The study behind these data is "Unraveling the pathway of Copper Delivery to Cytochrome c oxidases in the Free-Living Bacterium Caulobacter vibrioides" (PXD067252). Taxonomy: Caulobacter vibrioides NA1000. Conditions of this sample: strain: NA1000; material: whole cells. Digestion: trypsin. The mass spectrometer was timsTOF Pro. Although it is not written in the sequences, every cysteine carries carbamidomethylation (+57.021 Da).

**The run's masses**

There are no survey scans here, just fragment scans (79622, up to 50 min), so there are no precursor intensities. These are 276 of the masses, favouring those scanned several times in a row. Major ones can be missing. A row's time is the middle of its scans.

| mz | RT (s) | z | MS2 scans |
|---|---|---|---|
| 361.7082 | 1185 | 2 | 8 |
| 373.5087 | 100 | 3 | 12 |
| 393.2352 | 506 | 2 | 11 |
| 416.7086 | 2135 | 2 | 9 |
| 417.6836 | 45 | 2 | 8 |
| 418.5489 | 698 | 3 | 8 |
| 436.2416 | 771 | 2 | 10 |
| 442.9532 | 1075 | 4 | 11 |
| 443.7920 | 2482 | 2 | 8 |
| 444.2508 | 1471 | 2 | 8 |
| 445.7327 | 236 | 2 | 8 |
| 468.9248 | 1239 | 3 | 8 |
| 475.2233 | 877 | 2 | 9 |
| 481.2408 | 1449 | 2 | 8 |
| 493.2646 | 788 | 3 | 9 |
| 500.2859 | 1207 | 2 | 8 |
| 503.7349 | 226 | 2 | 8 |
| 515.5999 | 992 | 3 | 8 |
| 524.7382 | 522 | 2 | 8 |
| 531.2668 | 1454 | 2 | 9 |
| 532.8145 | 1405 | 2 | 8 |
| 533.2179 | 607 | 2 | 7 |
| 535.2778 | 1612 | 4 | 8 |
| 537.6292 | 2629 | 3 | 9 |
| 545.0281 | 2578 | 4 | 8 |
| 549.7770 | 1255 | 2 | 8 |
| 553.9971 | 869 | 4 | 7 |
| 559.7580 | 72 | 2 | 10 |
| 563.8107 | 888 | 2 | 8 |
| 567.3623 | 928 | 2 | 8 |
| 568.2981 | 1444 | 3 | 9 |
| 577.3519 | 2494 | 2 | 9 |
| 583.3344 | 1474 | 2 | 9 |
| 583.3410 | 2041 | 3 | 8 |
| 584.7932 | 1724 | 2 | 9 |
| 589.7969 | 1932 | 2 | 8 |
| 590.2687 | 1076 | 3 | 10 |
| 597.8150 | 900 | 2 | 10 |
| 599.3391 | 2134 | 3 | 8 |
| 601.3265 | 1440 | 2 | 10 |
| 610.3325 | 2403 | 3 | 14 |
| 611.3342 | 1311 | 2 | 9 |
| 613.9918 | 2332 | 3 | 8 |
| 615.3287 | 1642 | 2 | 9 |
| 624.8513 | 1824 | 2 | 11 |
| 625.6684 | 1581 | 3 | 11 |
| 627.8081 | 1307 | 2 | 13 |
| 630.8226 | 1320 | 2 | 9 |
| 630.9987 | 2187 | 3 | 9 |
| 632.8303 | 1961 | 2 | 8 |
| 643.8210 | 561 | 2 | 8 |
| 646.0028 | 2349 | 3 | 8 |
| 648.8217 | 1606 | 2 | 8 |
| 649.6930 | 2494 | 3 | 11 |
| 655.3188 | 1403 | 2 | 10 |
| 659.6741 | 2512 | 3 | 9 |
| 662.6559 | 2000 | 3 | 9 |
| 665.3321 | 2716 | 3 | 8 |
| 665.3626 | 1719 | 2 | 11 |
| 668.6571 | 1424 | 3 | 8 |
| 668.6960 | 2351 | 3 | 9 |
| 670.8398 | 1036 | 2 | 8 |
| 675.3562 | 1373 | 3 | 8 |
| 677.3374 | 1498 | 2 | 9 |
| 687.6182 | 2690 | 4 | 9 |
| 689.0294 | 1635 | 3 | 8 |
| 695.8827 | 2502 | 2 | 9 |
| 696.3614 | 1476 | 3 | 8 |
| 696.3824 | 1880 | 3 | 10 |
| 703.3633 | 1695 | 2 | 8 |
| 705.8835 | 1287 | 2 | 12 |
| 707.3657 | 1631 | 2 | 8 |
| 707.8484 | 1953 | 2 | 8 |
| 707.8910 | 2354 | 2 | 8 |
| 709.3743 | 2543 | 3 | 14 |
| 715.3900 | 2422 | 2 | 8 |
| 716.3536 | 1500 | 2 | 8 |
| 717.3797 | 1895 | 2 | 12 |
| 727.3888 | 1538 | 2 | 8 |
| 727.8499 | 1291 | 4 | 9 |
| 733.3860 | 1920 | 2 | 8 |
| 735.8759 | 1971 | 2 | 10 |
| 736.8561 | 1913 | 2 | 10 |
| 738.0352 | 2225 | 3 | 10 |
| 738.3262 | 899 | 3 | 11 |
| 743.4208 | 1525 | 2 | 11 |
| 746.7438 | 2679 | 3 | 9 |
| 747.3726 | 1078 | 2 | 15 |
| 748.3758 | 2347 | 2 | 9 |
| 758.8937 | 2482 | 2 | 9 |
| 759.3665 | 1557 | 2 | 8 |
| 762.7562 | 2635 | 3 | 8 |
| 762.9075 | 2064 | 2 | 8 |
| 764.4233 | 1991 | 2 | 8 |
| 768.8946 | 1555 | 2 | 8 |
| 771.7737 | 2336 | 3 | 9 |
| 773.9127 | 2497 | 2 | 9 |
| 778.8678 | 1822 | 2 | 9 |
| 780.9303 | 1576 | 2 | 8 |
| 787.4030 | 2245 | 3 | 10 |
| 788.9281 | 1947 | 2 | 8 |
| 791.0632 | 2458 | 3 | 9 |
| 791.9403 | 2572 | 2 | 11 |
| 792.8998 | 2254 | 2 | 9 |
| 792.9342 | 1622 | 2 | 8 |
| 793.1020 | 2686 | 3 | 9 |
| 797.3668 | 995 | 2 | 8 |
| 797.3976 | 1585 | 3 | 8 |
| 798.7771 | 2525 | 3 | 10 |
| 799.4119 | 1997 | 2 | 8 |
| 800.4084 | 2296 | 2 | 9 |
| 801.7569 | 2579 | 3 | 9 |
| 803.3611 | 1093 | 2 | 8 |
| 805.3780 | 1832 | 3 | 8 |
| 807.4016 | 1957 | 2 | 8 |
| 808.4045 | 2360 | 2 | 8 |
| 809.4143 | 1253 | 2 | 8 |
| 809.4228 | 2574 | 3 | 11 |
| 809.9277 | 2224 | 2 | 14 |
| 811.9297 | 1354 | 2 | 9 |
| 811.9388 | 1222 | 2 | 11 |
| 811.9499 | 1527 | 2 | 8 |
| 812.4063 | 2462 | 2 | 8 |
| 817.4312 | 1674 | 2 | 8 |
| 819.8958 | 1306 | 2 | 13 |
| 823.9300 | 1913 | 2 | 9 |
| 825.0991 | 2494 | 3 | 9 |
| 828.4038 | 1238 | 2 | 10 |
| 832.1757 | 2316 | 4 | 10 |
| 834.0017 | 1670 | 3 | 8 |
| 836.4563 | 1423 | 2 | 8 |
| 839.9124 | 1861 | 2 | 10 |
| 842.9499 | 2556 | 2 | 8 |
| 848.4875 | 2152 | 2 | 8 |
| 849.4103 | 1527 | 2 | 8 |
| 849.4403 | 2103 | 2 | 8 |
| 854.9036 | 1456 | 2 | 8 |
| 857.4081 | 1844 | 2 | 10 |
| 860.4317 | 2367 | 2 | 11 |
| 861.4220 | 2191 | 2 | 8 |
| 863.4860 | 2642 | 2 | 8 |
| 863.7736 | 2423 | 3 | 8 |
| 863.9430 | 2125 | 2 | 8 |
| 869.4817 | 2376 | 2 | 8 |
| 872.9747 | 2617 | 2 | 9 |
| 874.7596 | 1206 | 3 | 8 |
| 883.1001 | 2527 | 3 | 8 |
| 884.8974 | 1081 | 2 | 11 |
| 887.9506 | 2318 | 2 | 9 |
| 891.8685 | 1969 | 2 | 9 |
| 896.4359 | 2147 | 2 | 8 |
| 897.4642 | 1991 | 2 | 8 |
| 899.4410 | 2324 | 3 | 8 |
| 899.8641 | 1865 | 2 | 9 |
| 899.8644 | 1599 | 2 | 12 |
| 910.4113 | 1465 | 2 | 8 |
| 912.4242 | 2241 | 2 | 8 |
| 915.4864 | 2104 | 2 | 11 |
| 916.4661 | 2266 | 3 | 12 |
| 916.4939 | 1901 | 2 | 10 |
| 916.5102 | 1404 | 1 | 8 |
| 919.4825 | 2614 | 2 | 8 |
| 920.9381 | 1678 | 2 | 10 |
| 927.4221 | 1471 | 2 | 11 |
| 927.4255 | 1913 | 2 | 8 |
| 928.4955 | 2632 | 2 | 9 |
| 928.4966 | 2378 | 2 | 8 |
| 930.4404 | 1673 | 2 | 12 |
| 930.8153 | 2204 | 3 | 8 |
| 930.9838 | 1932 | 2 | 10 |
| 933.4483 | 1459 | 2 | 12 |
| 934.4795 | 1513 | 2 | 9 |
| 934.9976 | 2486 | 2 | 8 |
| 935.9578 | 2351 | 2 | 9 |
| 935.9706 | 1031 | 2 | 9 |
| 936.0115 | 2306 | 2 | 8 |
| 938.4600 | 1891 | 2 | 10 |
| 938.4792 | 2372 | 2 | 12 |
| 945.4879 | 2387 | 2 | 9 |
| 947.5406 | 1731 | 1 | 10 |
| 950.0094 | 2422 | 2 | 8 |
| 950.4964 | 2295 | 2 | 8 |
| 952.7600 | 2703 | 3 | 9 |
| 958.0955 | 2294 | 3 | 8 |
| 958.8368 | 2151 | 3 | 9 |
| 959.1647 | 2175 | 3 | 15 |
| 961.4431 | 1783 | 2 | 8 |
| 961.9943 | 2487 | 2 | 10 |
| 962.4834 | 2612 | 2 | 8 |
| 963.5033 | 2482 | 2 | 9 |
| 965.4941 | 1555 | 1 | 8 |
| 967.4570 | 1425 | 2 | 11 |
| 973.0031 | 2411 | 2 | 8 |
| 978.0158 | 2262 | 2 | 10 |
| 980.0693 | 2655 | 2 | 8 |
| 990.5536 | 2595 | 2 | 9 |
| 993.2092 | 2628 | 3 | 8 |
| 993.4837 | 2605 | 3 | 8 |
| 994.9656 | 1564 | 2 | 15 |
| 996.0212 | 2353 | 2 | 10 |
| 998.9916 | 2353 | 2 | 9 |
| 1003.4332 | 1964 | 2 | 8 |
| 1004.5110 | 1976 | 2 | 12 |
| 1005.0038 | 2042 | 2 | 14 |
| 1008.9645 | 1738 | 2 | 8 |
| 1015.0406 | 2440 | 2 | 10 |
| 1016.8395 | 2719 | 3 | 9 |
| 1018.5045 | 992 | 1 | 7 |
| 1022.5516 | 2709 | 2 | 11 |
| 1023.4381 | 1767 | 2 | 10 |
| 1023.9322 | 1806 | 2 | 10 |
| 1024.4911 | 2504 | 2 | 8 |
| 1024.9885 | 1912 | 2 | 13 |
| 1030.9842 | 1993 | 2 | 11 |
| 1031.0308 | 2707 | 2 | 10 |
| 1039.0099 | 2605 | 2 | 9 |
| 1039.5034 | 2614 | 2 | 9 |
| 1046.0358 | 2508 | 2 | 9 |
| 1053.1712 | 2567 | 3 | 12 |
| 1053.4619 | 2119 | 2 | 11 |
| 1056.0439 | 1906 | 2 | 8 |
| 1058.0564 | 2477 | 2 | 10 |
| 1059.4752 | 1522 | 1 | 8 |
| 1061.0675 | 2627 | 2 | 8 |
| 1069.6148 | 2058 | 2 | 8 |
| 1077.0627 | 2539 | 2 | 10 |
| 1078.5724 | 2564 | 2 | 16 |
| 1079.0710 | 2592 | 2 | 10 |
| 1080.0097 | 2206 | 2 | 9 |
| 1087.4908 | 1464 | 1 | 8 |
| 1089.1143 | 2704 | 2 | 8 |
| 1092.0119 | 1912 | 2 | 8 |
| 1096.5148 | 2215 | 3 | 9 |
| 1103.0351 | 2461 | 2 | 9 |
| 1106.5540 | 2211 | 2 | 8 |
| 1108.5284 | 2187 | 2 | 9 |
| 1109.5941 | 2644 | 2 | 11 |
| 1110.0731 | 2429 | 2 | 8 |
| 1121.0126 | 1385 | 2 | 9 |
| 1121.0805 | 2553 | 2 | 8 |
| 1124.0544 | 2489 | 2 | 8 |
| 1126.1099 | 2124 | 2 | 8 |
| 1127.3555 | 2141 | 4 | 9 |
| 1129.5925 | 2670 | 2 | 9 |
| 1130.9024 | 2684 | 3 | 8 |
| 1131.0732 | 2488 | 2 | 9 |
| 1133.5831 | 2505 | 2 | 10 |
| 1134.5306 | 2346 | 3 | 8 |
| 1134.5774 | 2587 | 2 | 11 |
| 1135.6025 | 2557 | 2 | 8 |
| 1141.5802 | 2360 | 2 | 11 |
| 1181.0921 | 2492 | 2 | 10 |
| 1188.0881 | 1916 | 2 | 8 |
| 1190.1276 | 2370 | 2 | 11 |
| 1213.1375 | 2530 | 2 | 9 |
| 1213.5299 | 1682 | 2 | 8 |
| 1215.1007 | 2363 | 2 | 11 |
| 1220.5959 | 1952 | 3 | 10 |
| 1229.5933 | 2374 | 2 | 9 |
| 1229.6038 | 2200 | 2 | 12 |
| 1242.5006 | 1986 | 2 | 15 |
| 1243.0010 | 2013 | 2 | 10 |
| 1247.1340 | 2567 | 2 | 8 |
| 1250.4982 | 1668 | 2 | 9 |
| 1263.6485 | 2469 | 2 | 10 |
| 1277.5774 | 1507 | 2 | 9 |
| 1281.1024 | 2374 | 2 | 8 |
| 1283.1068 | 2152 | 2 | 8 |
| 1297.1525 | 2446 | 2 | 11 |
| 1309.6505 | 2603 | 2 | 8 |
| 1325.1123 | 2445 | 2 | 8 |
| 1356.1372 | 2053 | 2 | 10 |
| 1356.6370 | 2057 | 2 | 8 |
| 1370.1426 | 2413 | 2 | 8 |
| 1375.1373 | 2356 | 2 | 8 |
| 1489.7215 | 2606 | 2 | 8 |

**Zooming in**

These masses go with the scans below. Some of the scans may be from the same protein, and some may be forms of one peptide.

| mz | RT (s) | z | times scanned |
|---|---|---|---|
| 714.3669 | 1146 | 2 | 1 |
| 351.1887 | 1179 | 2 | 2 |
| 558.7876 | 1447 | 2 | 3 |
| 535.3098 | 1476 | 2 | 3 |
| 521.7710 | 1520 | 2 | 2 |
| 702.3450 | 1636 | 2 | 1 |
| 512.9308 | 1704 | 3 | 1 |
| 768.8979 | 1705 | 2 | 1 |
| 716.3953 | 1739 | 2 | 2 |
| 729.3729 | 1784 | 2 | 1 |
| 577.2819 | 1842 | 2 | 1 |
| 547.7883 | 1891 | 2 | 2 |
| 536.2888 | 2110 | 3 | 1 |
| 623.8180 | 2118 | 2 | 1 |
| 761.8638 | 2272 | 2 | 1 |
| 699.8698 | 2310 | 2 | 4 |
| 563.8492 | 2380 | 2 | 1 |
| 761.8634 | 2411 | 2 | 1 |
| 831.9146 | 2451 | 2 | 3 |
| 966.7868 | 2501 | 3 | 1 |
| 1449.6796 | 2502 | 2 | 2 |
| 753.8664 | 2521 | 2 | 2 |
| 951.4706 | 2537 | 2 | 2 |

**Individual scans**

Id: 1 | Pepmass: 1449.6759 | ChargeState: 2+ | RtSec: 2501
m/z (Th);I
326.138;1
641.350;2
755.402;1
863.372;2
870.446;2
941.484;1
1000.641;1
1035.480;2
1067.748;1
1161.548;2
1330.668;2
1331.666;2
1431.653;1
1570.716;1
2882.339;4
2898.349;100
Fragment assignments: 326.138 = b3-18 | 641.350 = b6 | 755.402 = b7 | 863.372 = y7 | 1035.480 = y9 | 1330.668 = b13 | 1331.666 = b13 M+1 | 2898.349 = precursor
Best hit: EVDALINNAGYGLPGTYDATSWEDQAK 60%; alternatively something unlisted 40%

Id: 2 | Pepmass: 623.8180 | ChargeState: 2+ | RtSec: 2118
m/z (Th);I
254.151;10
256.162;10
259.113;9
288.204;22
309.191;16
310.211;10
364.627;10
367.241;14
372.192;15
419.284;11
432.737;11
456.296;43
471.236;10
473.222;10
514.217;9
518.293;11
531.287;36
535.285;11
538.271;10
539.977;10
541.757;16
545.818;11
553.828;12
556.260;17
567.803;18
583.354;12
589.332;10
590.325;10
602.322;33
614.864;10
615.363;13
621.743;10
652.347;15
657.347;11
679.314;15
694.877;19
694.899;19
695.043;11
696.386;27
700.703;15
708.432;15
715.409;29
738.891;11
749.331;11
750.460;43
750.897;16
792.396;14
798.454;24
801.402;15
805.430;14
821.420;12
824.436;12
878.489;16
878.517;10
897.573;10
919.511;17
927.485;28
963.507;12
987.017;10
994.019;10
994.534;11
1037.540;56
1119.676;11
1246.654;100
Fragment assignments: 254.151 = b3 | 288.204 = y2 | 514.217 = b5-18 | 531.287 = y5 | 538.271 = y10-17^2 | 602.322 = y6 | 652.347 = b7-64 | 715.409 = y7
Best hit: GPVMM[Oxidation]LAAGDLR 65%; alternatively GPVM[Oxidation]MLAAGDLR 25%
Too few site-determining ions to place the modification firmly.

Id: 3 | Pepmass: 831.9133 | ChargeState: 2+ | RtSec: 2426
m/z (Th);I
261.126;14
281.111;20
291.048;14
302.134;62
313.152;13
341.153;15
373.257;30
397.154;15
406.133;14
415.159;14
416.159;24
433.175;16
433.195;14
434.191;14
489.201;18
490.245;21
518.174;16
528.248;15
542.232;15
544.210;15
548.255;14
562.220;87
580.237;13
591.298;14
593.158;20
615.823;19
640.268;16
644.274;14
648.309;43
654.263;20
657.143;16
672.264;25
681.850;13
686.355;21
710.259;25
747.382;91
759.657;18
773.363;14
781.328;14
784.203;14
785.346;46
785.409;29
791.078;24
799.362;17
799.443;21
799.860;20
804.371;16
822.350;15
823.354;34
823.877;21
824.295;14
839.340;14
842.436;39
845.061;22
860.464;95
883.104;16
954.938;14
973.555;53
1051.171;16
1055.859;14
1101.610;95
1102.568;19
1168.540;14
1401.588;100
Fragment assignments: 302.134 = b3 | 373.257 = y3 | 415.159 = b4-18 | 433.175 = b4 | 544.210 = b5-18 | 562.220 = b5 | 615.823 = y11^2 | 648.309 = y5 | 672.264 = b7-18 | 747.382 = y6 | 785.346 = b8-18 | 860.464 = y7 | 973.555 = y8 | 1101.610 = y10
Best hit: ETAMEGAIIVCDVVR 99%

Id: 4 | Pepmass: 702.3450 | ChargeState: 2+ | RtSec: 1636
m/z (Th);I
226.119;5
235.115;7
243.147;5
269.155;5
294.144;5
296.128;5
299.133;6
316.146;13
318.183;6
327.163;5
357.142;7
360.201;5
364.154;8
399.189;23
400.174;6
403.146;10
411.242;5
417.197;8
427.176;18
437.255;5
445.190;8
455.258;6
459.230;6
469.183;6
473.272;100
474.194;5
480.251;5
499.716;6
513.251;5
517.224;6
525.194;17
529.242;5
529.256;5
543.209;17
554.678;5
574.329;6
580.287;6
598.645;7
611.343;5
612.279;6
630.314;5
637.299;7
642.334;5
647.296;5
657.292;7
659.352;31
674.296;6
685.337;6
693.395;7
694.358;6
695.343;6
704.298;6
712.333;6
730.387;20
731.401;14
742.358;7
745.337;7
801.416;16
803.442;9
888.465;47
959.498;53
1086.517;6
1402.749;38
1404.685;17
Fragment assignments: 226.119 = PQ internal | 316.146 = b3 | 403.146 = DSEA internal | 417.197 = a4 | 427.176 = b4-18 | 445.190 = b4 | 455.258 = y4-18 | 473.272 = y4 | 480.251 = y9^2 | 637.299 = y12-17^2 | 642.334 = y5-17 | 659.352 = y5 | 674.296 = b7 | 730.387 = y6 | 745.337 = b8 | 801.416 = y7 | 888.465 = y8 | 959.498 = y9
Best hit: LDSEASAAWPQTK 99%

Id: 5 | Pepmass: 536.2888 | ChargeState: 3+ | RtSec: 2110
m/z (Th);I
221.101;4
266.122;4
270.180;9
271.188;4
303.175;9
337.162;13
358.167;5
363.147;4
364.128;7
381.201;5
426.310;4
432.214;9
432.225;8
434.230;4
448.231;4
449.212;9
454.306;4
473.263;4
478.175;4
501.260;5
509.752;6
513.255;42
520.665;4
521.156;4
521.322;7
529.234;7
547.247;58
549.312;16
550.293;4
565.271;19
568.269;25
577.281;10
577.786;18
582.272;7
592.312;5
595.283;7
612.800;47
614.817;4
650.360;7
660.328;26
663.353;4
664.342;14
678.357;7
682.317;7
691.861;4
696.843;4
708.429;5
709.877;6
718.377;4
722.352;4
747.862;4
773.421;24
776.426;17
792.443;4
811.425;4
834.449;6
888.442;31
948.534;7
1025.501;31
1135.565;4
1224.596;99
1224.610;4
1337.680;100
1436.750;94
Fragment assignments: 270.180 = b3 | 303.175 = y3 | 337.162 = AQH internal | 426.310 = a5 | 432.225 = y4 | 454.306 = b5 | 513.255 = y9^2 | 529.234 = y5-18 | 547.247 = y5 | 568.269 = y10-18^2 | 577.281 = y10^2 | 612.800 = y11^2 | 660.328 = y6 | 709.877 = y13-18^2 | 773.421 = y7 | 834.449 = b8 | 888.442 = y8 | 1025.501 = y9 | 1135.565 = y10-18 | 1224.596 = y11 | 1337.680 = y12 | 1436.750 = y13
Best hit: GIVIAQHDLLDEAGR 99%

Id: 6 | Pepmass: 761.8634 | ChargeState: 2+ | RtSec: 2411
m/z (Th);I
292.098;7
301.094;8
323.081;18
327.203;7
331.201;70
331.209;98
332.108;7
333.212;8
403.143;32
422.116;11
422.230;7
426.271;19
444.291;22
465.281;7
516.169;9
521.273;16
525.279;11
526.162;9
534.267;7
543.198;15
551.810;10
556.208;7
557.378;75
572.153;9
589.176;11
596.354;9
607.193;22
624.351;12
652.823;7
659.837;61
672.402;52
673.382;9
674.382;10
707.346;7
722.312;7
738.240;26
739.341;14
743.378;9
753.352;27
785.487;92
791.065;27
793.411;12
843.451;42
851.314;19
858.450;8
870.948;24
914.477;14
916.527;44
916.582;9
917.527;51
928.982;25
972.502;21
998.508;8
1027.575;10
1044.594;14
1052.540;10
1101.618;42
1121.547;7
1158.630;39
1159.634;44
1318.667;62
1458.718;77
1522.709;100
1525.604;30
Fragment assignments: 301.094 = b3-64 | 331.209 = y3 | 422.116 = b4 | 444.291 = y4 | 543.198 = b6-64 | 557.378 = y5 | 589.176 = b6-18 | 607.193 = b6 | 659.837 = y12^2 | 672.402 = y6 | 738.240 = b7 | 753.352 = precursor-17^2 | 785.487 = y7 | 851.314 = b8 | 916.527 = y8 | 917.527 = y8 M+1 | 1027.575 = y9-17 | 1044.594 = y9 | 1101.618 = y10 | 1158.630 = y11 | 1159.634 = y11 M+1 | 1318.667 = y12 | 1522.709 = precursor
Best hit: GM[Oxidation]CGGQMIDLLGVR 99%

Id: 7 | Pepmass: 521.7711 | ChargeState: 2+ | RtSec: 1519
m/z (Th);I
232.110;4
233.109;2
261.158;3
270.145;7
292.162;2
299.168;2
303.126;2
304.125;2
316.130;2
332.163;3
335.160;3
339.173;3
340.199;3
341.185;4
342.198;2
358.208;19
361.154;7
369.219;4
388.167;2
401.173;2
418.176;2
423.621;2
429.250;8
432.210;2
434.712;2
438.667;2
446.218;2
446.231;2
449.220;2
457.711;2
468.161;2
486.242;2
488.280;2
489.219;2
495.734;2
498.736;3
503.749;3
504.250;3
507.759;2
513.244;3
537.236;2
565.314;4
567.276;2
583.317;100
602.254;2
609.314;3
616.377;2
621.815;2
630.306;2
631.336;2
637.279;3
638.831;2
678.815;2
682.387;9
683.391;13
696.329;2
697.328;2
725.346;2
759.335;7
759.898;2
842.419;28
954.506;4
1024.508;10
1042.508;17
Fragment assignments: 261.158 = y2 | 292.162 = y6^2 | 340.199 = y3-18 | 341.185 = y3-17 | 358.208 = y3 | 361.154 = b3 | 429.250 = y4 | 583.317 = y6 | 682.387 = y7 | 842.419 = y8
Best hit: SICVPGAPNK 99%

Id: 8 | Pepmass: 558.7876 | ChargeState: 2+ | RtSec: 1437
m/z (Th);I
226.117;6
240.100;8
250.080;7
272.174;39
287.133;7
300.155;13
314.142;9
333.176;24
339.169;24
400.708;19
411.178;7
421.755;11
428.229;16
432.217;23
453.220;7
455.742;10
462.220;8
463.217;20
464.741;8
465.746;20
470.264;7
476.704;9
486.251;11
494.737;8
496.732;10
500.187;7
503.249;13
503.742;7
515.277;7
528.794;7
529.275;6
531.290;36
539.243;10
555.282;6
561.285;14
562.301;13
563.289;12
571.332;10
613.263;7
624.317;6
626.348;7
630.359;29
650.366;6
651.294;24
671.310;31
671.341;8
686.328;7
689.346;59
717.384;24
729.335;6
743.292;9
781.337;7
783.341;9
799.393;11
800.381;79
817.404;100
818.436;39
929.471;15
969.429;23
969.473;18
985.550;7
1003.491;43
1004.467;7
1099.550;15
Fragment assignments: 272.174 = y2 | 428.229 = b4 | 465.746 = y9^2 | 689.346 = y6 | 800.381 = y8-17 | 817.404 = y8
Best hit: WLGAM[Oxidation]QAAPR 40%; alternatively something unlisted 60%

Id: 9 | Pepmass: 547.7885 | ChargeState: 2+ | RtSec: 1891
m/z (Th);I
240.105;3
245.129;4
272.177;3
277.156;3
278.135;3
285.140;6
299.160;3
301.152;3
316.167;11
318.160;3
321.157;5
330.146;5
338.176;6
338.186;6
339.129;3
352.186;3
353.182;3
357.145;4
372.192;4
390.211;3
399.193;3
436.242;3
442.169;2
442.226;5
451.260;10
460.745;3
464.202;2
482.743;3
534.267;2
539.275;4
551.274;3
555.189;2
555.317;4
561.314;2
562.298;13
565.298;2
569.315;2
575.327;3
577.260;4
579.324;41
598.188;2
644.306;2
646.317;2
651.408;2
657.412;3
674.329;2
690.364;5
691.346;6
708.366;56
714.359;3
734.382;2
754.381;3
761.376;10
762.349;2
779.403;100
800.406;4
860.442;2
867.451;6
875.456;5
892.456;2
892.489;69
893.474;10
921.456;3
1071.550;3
Fragment assignments: 245.129 = ML internal | 277.156 = IY internal | 316.167 = b3 | 321.157 = y2-17 | 338.186 = y2 | 390.211 = y6^2 | 442.226 = LAEQ internal | 451.260 = y3 | 539.275 = precursor-17^2 | 561.314 = y4-18 | 562.298 = y4-17 | 579.324 = y4 | 644.306 = b6 | 691.346 = y5-17 | 708.366 = y5 | 779.403 = y6 | 875.456 = y7-17 | 892.489 = y7
Best hit: AMLAEQIYR 99%

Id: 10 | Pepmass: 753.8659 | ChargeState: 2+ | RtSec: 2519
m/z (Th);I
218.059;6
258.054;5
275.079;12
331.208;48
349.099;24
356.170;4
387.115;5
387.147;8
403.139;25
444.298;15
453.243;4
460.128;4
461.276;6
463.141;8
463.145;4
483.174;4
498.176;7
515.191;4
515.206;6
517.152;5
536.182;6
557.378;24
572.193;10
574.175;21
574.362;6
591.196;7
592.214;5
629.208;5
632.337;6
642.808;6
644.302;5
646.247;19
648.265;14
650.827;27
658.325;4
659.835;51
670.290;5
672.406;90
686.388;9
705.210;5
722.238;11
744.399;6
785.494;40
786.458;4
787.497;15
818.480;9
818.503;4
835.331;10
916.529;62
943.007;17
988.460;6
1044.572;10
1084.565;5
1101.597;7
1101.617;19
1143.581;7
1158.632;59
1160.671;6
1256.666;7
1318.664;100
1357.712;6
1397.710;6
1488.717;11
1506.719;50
Compared with scan 6, this peptide measures about 15.99 Da lighter. Shared peaks include scan 6's y6, y7, y8, y9, y10, y11, y12 and y12^2. Shifted by that mass: scan 6's b6 to 591.196, b7 to 722.238, b8 to 835.331.
Fragment assignments: 218.059 = CG internal | 275.079 = CGG internal | 331.208 = y3 | 349.099 = b3 | 403.139 = CGGQ internal | 444.298 = y4 | 463.141 = b5 | 557.378 = y5 | 574.175 = b6-17 | 591.196 = b6 | 650.827 = y12-18^2 | 659.835 = y12^2 | 672.406 = y6 | 705.210 = b7-17 | 722.238 = b7 | 785.494 = y7 | 835.331 = b8 | 916.529 = y8 | 1044.572 = y9 | 1084.565 = y10-17 | 1101.617 = y10 | 1158.632 = y11 | 1318.664 = y12 | 1506.719 = precursor
Best hit: GMCGGQMIDLLGVR 99%

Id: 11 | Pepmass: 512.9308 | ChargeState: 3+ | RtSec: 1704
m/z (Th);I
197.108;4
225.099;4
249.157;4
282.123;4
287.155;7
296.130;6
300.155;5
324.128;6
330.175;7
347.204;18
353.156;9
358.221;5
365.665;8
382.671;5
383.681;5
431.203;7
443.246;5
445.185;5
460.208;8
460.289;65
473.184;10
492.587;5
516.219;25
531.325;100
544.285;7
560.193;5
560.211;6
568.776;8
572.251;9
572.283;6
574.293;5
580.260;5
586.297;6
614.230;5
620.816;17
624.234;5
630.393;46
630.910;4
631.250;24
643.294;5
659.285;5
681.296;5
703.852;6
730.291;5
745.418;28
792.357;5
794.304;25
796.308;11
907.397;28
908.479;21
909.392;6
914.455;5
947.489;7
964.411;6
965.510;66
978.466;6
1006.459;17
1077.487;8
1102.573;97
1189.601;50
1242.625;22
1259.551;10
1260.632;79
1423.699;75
Fragment assignments: 225.099 = SH internal | 249.157 = a2 | 330.175 = b3-18 | 347.204 = y3 | 353.156 = ASHG internal | 445.185 = SHGY internal | 460.289 = y4 | 531.325 = y5 | 544.285 = a5 | 572.283 = b5 | 586.297 = y11-18^2 | 630.393 = y6 | 703.852 = y13-17^2 | 745.418 = y7 | 792.357 = b7 | 907.397 = b8 | 908.479 = y8 | 947.489 = y9-18 | 965.510 = y9 | 978.466 = a9 | 1006.459 = b9 | 1077.487 = b10 | 1102.573 = y10 | 1189.601 = y11 | 1242.625 = y12-18 | 1260.632 = y12 | 1423.699 = y13
Best hit: IYASHGYDVALTAR 99%

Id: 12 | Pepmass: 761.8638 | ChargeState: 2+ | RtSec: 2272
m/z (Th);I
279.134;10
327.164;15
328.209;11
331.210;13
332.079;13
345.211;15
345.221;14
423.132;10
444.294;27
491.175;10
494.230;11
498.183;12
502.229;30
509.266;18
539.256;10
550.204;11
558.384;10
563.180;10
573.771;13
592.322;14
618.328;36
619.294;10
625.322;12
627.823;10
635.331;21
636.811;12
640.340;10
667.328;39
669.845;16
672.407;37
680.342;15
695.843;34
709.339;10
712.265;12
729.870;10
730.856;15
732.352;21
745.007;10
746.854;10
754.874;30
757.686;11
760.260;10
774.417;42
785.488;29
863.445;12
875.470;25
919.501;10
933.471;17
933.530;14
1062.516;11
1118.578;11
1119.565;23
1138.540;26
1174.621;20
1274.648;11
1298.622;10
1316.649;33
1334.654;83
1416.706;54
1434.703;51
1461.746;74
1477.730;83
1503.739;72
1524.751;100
Same precursor as scan 6, but 2 min earlier. A modification may sit on another residue here, which would move the fragments between the two sites. Recurring here: that scan's y3, y4, y6 and y7.
Fragment assignments: 331.210 = y3 | 444.294 = y4 | 672.407 = y6 | 785.488 = y7 | 1174.621 = y11 | 1316.649 = y12-18 | 1334.654 = y12
Best hit: GMCGGQM[Oxidation]IDLLGVR 90%

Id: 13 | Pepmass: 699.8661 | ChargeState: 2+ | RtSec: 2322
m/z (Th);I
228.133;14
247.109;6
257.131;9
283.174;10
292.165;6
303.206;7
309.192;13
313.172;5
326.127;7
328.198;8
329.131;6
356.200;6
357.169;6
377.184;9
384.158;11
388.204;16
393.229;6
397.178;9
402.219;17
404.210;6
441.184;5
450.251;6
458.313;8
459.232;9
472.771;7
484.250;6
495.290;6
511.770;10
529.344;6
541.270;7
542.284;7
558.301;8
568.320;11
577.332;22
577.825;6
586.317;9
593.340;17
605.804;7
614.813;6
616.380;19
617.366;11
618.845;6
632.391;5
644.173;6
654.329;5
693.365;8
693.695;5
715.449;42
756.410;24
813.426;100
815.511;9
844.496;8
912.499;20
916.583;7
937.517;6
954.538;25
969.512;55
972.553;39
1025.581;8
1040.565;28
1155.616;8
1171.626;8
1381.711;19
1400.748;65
Fragment assignments: 228.133 = b3 | 377.184 = GVGY internal | 384.158 = GYY internal | 593.340 = y5 | 614.813 = y12^2 | 756.410 = y6 | 813.426 = y7 | 912.499 = y8 | 969.512 = y9 | 1040.565 = y10
Best hit: GLGMAGVGYYAALR 99%

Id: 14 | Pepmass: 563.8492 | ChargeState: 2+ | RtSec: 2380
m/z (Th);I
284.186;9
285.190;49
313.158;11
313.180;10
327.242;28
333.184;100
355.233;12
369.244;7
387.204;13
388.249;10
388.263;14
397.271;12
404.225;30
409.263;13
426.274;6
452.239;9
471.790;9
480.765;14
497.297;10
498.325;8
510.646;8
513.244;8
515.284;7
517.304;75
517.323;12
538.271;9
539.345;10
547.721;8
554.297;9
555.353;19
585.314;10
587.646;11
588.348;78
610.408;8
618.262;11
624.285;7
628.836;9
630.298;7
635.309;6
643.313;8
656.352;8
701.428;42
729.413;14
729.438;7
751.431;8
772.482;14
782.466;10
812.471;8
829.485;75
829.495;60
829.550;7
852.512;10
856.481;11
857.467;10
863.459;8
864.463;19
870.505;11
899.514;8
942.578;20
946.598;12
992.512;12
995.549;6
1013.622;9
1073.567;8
Fragment assignments: 333.184 = y3 | 355.233 = b4 | 387.204 = y4-17 | 404.225 = y4 | 426.274 = b5 | 471.790 = y10^2 | 517.304 = y5 | 539.345 = b6 | 588.348 = y6 | 701.428 = y7 | 772.482 = y8 | 812.471 = y9-17 | 829.485 = y9 | 942.578 = y10 | 1013.622 = y11
Best hit: LAIGALALASAR 99%

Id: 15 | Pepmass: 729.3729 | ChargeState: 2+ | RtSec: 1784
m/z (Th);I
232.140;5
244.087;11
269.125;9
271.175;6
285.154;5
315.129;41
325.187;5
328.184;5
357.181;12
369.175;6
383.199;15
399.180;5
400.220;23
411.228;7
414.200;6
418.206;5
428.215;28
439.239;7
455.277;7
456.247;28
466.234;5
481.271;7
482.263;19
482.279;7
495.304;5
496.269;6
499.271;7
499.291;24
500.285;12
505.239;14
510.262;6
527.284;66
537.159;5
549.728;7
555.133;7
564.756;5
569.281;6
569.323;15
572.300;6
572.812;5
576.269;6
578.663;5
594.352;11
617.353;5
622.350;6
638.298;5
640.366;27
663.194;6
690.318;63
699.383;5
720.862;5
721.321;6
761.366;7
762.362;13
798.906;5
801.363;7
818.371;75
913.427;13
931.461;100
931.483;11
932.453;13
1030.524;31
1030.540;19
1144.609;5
Fragment assignments: 232.140 = y2 | 315.129 = b4 | 400.220 = a5 | 418.206 = y4 | 428.215 = b5 | 466.234 = y10^2 | 499.291 = a6 | 505.239 = y5 | 527.284 = b6 | 572.300 = y12^2 | 576.269 = y6 | 622.350 = b7-18 | 640.366 = b7 | 690.318 = y7 | 720.862 = precursor-17^2 | 761.366 = y8 | 801.363 = y9-17 | 818.371 = y9 | 931.461 = y10 | 1030.524 = y11
Best hit: AGADLVIGANASADGR 99%

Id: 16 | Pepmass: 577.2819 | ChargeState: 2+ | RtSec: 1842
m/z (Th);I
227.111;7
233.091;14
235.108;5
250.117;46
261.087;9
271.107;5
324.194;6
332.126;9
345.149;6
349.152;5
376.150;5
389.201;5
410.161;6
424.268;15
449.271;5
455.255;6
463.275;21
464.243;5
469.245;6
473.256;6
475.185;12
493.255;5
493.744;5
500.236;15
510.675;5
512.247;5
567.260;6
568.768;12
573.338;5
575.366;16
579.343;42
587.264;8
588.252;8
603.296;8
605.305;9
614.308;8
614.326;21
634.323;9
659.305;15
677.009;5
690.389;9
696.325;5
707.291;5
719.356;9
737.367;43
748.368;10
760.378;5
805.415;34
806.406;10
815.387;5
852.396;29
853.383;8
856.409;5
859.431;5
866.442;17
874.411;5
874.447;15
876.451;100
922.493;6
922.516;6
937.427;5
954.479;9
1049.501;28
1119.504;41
Fragment assignments: no ion series assigned
Best hit: none found

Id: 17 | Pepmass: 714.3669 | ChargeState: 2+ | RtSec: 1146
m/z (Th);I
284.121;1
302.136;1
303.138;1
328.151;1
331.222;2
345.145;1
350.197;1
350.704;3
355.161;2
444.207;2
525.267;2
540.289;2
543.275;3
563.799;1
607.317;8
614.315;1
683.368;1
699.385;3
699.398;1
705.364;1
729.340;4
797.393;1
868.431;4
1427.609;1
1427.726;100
Fragment assignments: 284.121 = b3-18 | 302.136 = b3 | 331.222 = y2 | 355.161 = b4-18 | 444.207 = b5 | 525.267 = b6-18 | 540.289 = y4-17 | 543.275 = b6 | 563.799 = y11^2 | 607.317 = y12^2 | 614.315 = b7 | 699.385 = y6 | 705.364 = precursor-18^2 | 729.340 = b8 | 797.393 = y7-17 | 868.431 = y8-17 | 1427.726 = precursor
Best hit: VDSAAVADAAPERR 99%

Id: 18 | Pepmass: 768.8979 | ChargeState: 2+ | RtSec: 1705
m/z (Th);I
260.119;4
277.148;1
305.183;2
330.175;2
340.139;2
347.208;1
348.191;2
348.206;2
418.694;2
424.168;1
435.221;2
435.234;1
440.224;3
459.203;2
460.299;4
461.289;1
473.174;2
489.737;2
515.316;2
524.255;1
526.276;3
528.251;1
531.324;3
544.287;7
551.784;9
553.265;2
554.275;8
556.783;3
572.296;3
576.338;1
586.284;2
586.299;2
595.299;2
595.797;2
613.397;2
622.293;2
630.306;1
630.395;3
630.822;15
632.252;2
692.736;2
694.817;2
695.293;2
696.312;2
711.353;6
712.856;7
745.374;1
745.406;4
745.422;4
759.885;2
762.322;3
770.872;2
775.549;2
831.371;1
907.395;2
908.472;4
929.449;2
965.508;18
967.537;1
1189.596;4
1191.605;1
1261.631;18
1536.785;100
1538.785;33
The same neutral mass as scan 11, in a different charge state and at about the same time. Recurring here: scan 11's b8, y3, y5, y6, y7, y8, y9 and y11.
Fragment assignments: 347.208 = y3 | 348.191 = b3 | 435.221 = b4 | 531.324 = y5 | 551.784 = y10^2 | 554.275 = b5-18 | 586.299 = y11-18^2 | 595.299 = y11^2 | 595.797 = b11^2 | 630.395 = y6 | 630.822 = y12^2 | 745.422 = y7 | 759.885 = precursor-18^2 | 907.395 = b8 | 908.472 = y8 | 965.508 = y9 | 1189.596 = y11 | 1536.785 = precursor
Best hit: IYASHGYDVALTAR 99%

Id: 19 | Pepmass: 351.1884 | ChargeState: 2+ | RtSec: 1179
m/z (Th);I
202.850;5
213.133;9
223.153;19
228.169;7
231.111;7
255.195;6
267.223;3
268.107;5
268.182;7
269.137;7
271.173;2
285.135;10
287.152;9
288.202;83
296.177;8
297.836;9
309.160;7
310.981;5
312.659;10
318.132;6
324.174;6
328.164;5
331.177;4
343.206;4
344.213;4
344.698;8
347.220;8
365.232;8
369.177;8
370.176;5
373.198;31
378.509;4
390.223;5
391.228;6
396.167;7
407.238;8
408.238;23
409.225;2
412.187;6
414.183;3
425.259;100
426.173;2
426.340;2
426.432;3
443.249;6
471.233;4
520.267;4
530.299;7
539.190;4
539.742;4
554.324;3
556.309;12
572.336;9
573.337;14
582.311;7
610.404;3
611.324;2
Fragment assignments: no ion series assigned
Best hit: no peptide assigned

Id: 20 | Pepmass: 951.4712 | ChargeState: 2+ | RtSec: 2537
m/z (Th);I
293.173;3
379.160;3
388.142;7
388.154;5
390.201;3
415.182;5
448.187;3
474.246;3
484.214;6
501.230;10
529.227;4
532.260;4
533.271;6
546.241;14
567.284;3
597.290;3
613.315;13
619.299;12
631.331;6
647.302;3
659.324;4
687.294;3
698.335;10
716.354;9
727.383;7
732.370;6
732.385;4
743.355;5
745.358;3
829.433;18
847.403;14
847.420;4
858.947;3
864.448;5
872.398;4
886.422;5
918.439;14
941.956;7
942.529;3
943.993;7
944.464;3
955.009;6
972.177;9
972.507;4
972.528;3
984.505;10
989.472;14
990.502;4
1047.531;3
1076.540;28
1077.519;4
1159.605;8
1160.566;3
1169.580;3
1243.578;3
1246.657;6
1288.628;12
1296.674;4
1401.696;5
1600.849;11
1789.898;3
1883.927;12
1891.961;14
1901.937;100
Fragment assignments: 501.230 = b5 | 532.260 = y4 | 597.290 = b6-17 | 619.299 = y5 | 732.385 = y6 | 743.355 = b7 | 847.403 = y7 | 886.422 = y17-17^2 | 918.439 = y8 | 984.505 = b10 | 989.472 = y9 | 1159.605 = y11 | 1288.628 = y12 | 1401.696 = y13 | 1901.937 = precursor
Best hit: LSDGQIEGLAADLSWNGR 99%

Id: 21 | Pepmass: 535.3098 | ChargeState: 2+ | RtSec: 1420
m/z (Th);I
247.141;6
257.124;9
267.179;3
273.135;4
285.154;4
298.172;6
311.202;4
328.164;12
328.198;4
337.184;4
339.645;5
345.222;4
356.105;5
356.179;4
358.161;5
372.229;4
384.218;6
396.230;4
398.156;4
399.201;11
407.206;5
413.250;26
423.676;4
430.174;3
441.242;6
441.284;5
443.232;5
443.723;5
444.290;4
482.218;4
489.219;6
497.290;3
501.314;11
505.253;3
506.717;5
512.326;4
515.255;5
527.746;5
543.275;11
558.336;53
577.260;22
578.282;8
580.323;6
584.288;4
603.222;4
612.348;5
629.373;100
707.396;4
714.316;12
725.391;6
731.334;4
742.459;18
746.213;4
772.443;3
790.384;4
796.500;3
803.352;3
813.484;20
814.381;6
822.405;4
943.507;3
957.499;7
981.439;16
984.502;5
Fragment assignments: 257.124 = b3 | 285.154 = AGGV internal | 328.164 = b4 | 328.198 = y3-17 | 345.222 = y3 | 413.250 = a5 | 441.242 = b5 | 444.290 = y4 | 501.314 = y5 | 558.336 = y6 | 612.348 = y7-17 | 629.373 = y7 | 707.396 = b9-18 | 725.391 = b9 | 742.459 = y8 | 813.484 = y9
Best hit: AGQAIAGGVAVR 99%

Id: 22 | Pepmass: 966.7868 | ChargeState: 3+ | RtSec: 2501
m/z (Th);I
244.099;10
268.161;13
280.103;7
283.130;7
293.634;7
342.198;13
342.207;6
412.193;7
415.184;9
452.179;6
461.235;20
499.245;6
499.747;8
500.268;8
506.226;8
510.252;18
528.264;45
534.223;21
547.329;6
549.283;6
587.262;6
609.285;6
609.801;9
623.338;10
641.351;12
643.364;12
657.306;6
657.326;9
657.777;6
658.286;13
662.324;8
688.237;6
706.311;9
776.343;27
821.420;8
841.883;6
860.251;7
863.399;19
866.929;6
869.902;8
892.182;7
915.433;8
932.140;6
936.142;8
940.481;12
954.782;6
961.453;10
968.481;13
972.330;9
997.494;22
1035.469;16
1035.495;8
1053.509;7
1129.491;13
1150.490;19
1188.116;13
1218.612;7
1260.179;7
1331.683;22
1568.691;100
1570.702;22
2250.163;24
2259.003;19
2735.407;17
Fragment assignments: 415.184 = b4 | 461.235 = y4 | 500.268 = a5 | 510.252 = b5-18 | 528.264 = b5 | 534.223 = PGTYD internal | 623.338 = b6-18 | 641.351 = b6 | 776.343 = y6 | 863.399 = y7 | 869.902 = y16^2 | 940.481 = b9 | 997.494 = b10 | 1035.469 = y9 | 1129.491 = y21^2 | 1150.490 = y10 | 1568.691 = y14
Best hit: EVDALINNAGYGLPGTYDATSWEDQAK 90%

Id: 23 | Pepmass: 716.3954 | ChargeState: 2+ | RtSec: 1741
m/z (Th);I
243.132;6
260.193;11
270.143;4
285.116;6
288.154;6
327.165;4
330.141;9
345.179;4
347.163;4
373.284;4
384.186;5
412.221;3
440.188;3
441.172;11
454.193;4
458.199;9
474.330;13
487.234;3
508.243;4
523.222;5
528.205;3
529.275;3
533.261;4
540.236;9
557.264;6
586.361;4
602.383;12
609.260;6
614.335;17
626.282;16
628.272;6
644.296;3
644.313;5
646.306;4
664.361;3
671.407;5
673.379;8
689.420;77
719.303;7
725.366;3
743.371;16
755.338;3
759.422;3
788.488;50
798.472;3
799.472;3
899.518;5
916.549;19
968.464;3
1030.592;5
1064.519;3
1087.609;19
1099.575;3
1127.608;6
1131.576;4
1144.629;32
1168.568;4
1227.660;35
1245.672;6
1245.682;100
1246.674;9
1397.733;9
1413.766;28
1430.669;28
Fragment assignments: 260.193 = y2 | 270.143 = b3-18 | 288.154 = b3 | 327.165 = b4-18 | 330.141 = TGGN internal | 345.179 = b4 | 373.284 = y3 | 384.186 = b5-18 | 474.330 = y4 | 602.383 = y5 | 614.335 = y12-18^2 | 626.282 = b7-18 | 644.296 = b7 | 664.361 = y13-17^2 | 671.407 = y6-18 | 689.420 = y6 | 725.366 = b8-18 | 743.371 = b8 | 788.488 = y7 | 899.518 = y8-17 | 916.549 = y8 | 1030.592 = y9 | 1087.609 = y10 | 1127.608 = y11-17 | 1144.629 = y11 | 1227.660 = y12-18 | 1245.682 = y12
Best hit: SVTGGNQVSQTILK 99%

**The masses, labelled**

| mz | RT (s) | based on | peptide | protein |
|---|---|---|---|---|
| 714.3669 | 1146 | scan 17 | VDSAAVADAAPERR | DctA-YdbH superfamily protein (A0A0H3CCS4) |
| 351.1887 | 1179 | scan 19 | unassigned | - |
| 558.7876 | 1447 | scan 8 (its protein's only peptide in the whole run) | WLGAM[Oxidation]QAAPR (only a guess) | MBL fold metallo-hydrolase (A0A258DF00), if the peptide is right (rests on one peptide) |
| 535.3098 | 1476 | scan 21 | AGQAIAGGVAVR | DctA-YdbH superfamily protein (A0A0H3CCS4) |
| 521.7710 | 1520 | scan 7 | SICVPGAPNK | hetN |
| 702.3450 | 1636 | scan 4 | LDSEASAAWPQTK | Hot dog superfamily protein (A0A0H3C5E6) |
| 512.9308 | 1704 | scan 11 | IYASHGYDVALTAR | hetN |
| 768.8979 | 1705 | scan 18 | IYASHGYDVALTAR | hetN |
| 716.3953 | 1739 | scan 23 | SVTGGNQVSQTILK | Zinc ribbon domain protein (A0A0H3CA43) |
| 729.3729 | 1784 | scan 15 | AGADLVIGANASADGR | YjgP/YjgQ family membrane permease (A0A0H3C5Z4) |
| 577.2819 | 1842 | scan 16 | unassigned | - |
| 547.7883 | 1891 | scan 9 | AMLAEQIYR | rlmH |
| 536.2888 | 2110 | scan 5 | GIVIAQHDLLDEAGR | Hot dog superfamily protein (A0A0H3C5E6) |
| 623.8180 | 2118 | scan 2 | GPVMM[Oxidation]LAAGDLR (site uncertain) | pdxA |
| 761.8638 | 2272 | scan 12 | GMCGGQM[Oxidation]IDLLGVR | Dimethylallyltransferase/geranyltranstransferase (A0A0H3C9P5) |
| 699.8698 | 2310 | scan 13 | GLGMAGVGYYAALR | YjgP/YjgQ family membrane permease (A0A0H3C5Z4) |
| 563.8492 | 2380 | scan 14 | LAIGALALASAR | DctA-YdbH superfamily protein (A0A0H3CCS4) |
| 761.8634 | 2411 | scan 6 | GM[Oxidation]CGGQMIDLLGVR | Dimethylallyltransferase/geranyltranstransferase (A0A0H3C9P5) |
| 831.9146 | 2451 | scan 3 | ETAMEGAIIVCDVVR | cspD |
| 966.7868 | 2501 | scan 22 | EVDALINNAGYGLPGTYDATSWEDQAK | hetN |
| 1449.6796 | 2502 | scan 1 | EVDALINNAGYGLPGTYDATSWEDQAK (uncertain) | hetN, if the peptide is right |
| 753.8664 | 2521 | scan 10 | GMCGGQMIDLLGVR | Dimethylallyltransferase/geranyltranstransferase (A0A0H3C9P5) |
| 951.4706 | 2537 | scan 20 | LSDGQIEGLAADLSWNGR | DctA-YdbH superfamily protein (A0A0H3CCS4) |

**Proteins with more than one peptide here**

- Scans 4 and 5: 2 peptides of Hot dog superfamily protein (CCNA_00216, A0A0H3C5E6). These scans cover residues 55-67 and 103-117 of its 130 residues.
- Scans 7, 11, 18 and 22: 3 peptides of Ketoacyl reductase hetN (hetN, A0A0H3C620). These scans cover residues 22-35, 81-107 and 229-238 of its 266 residues. Scan 1 may belong here too.
- Scans 13 and 15: 2 peptides of YjgP/YjgQ family membrane permease (CCNA_01213, A0A0H3C5Z4). These scans cover residues 42-55 and 151-166 of its 353 residues.
- Scans 14, 17, 20 and 21: 4 peptides of DctA-YdbH superfamily protein (CCNA_03665, A0A0H3CCS4). These scans cover residues 285-302, 365-376, 411-422 and 679-692 of its 1079 residues.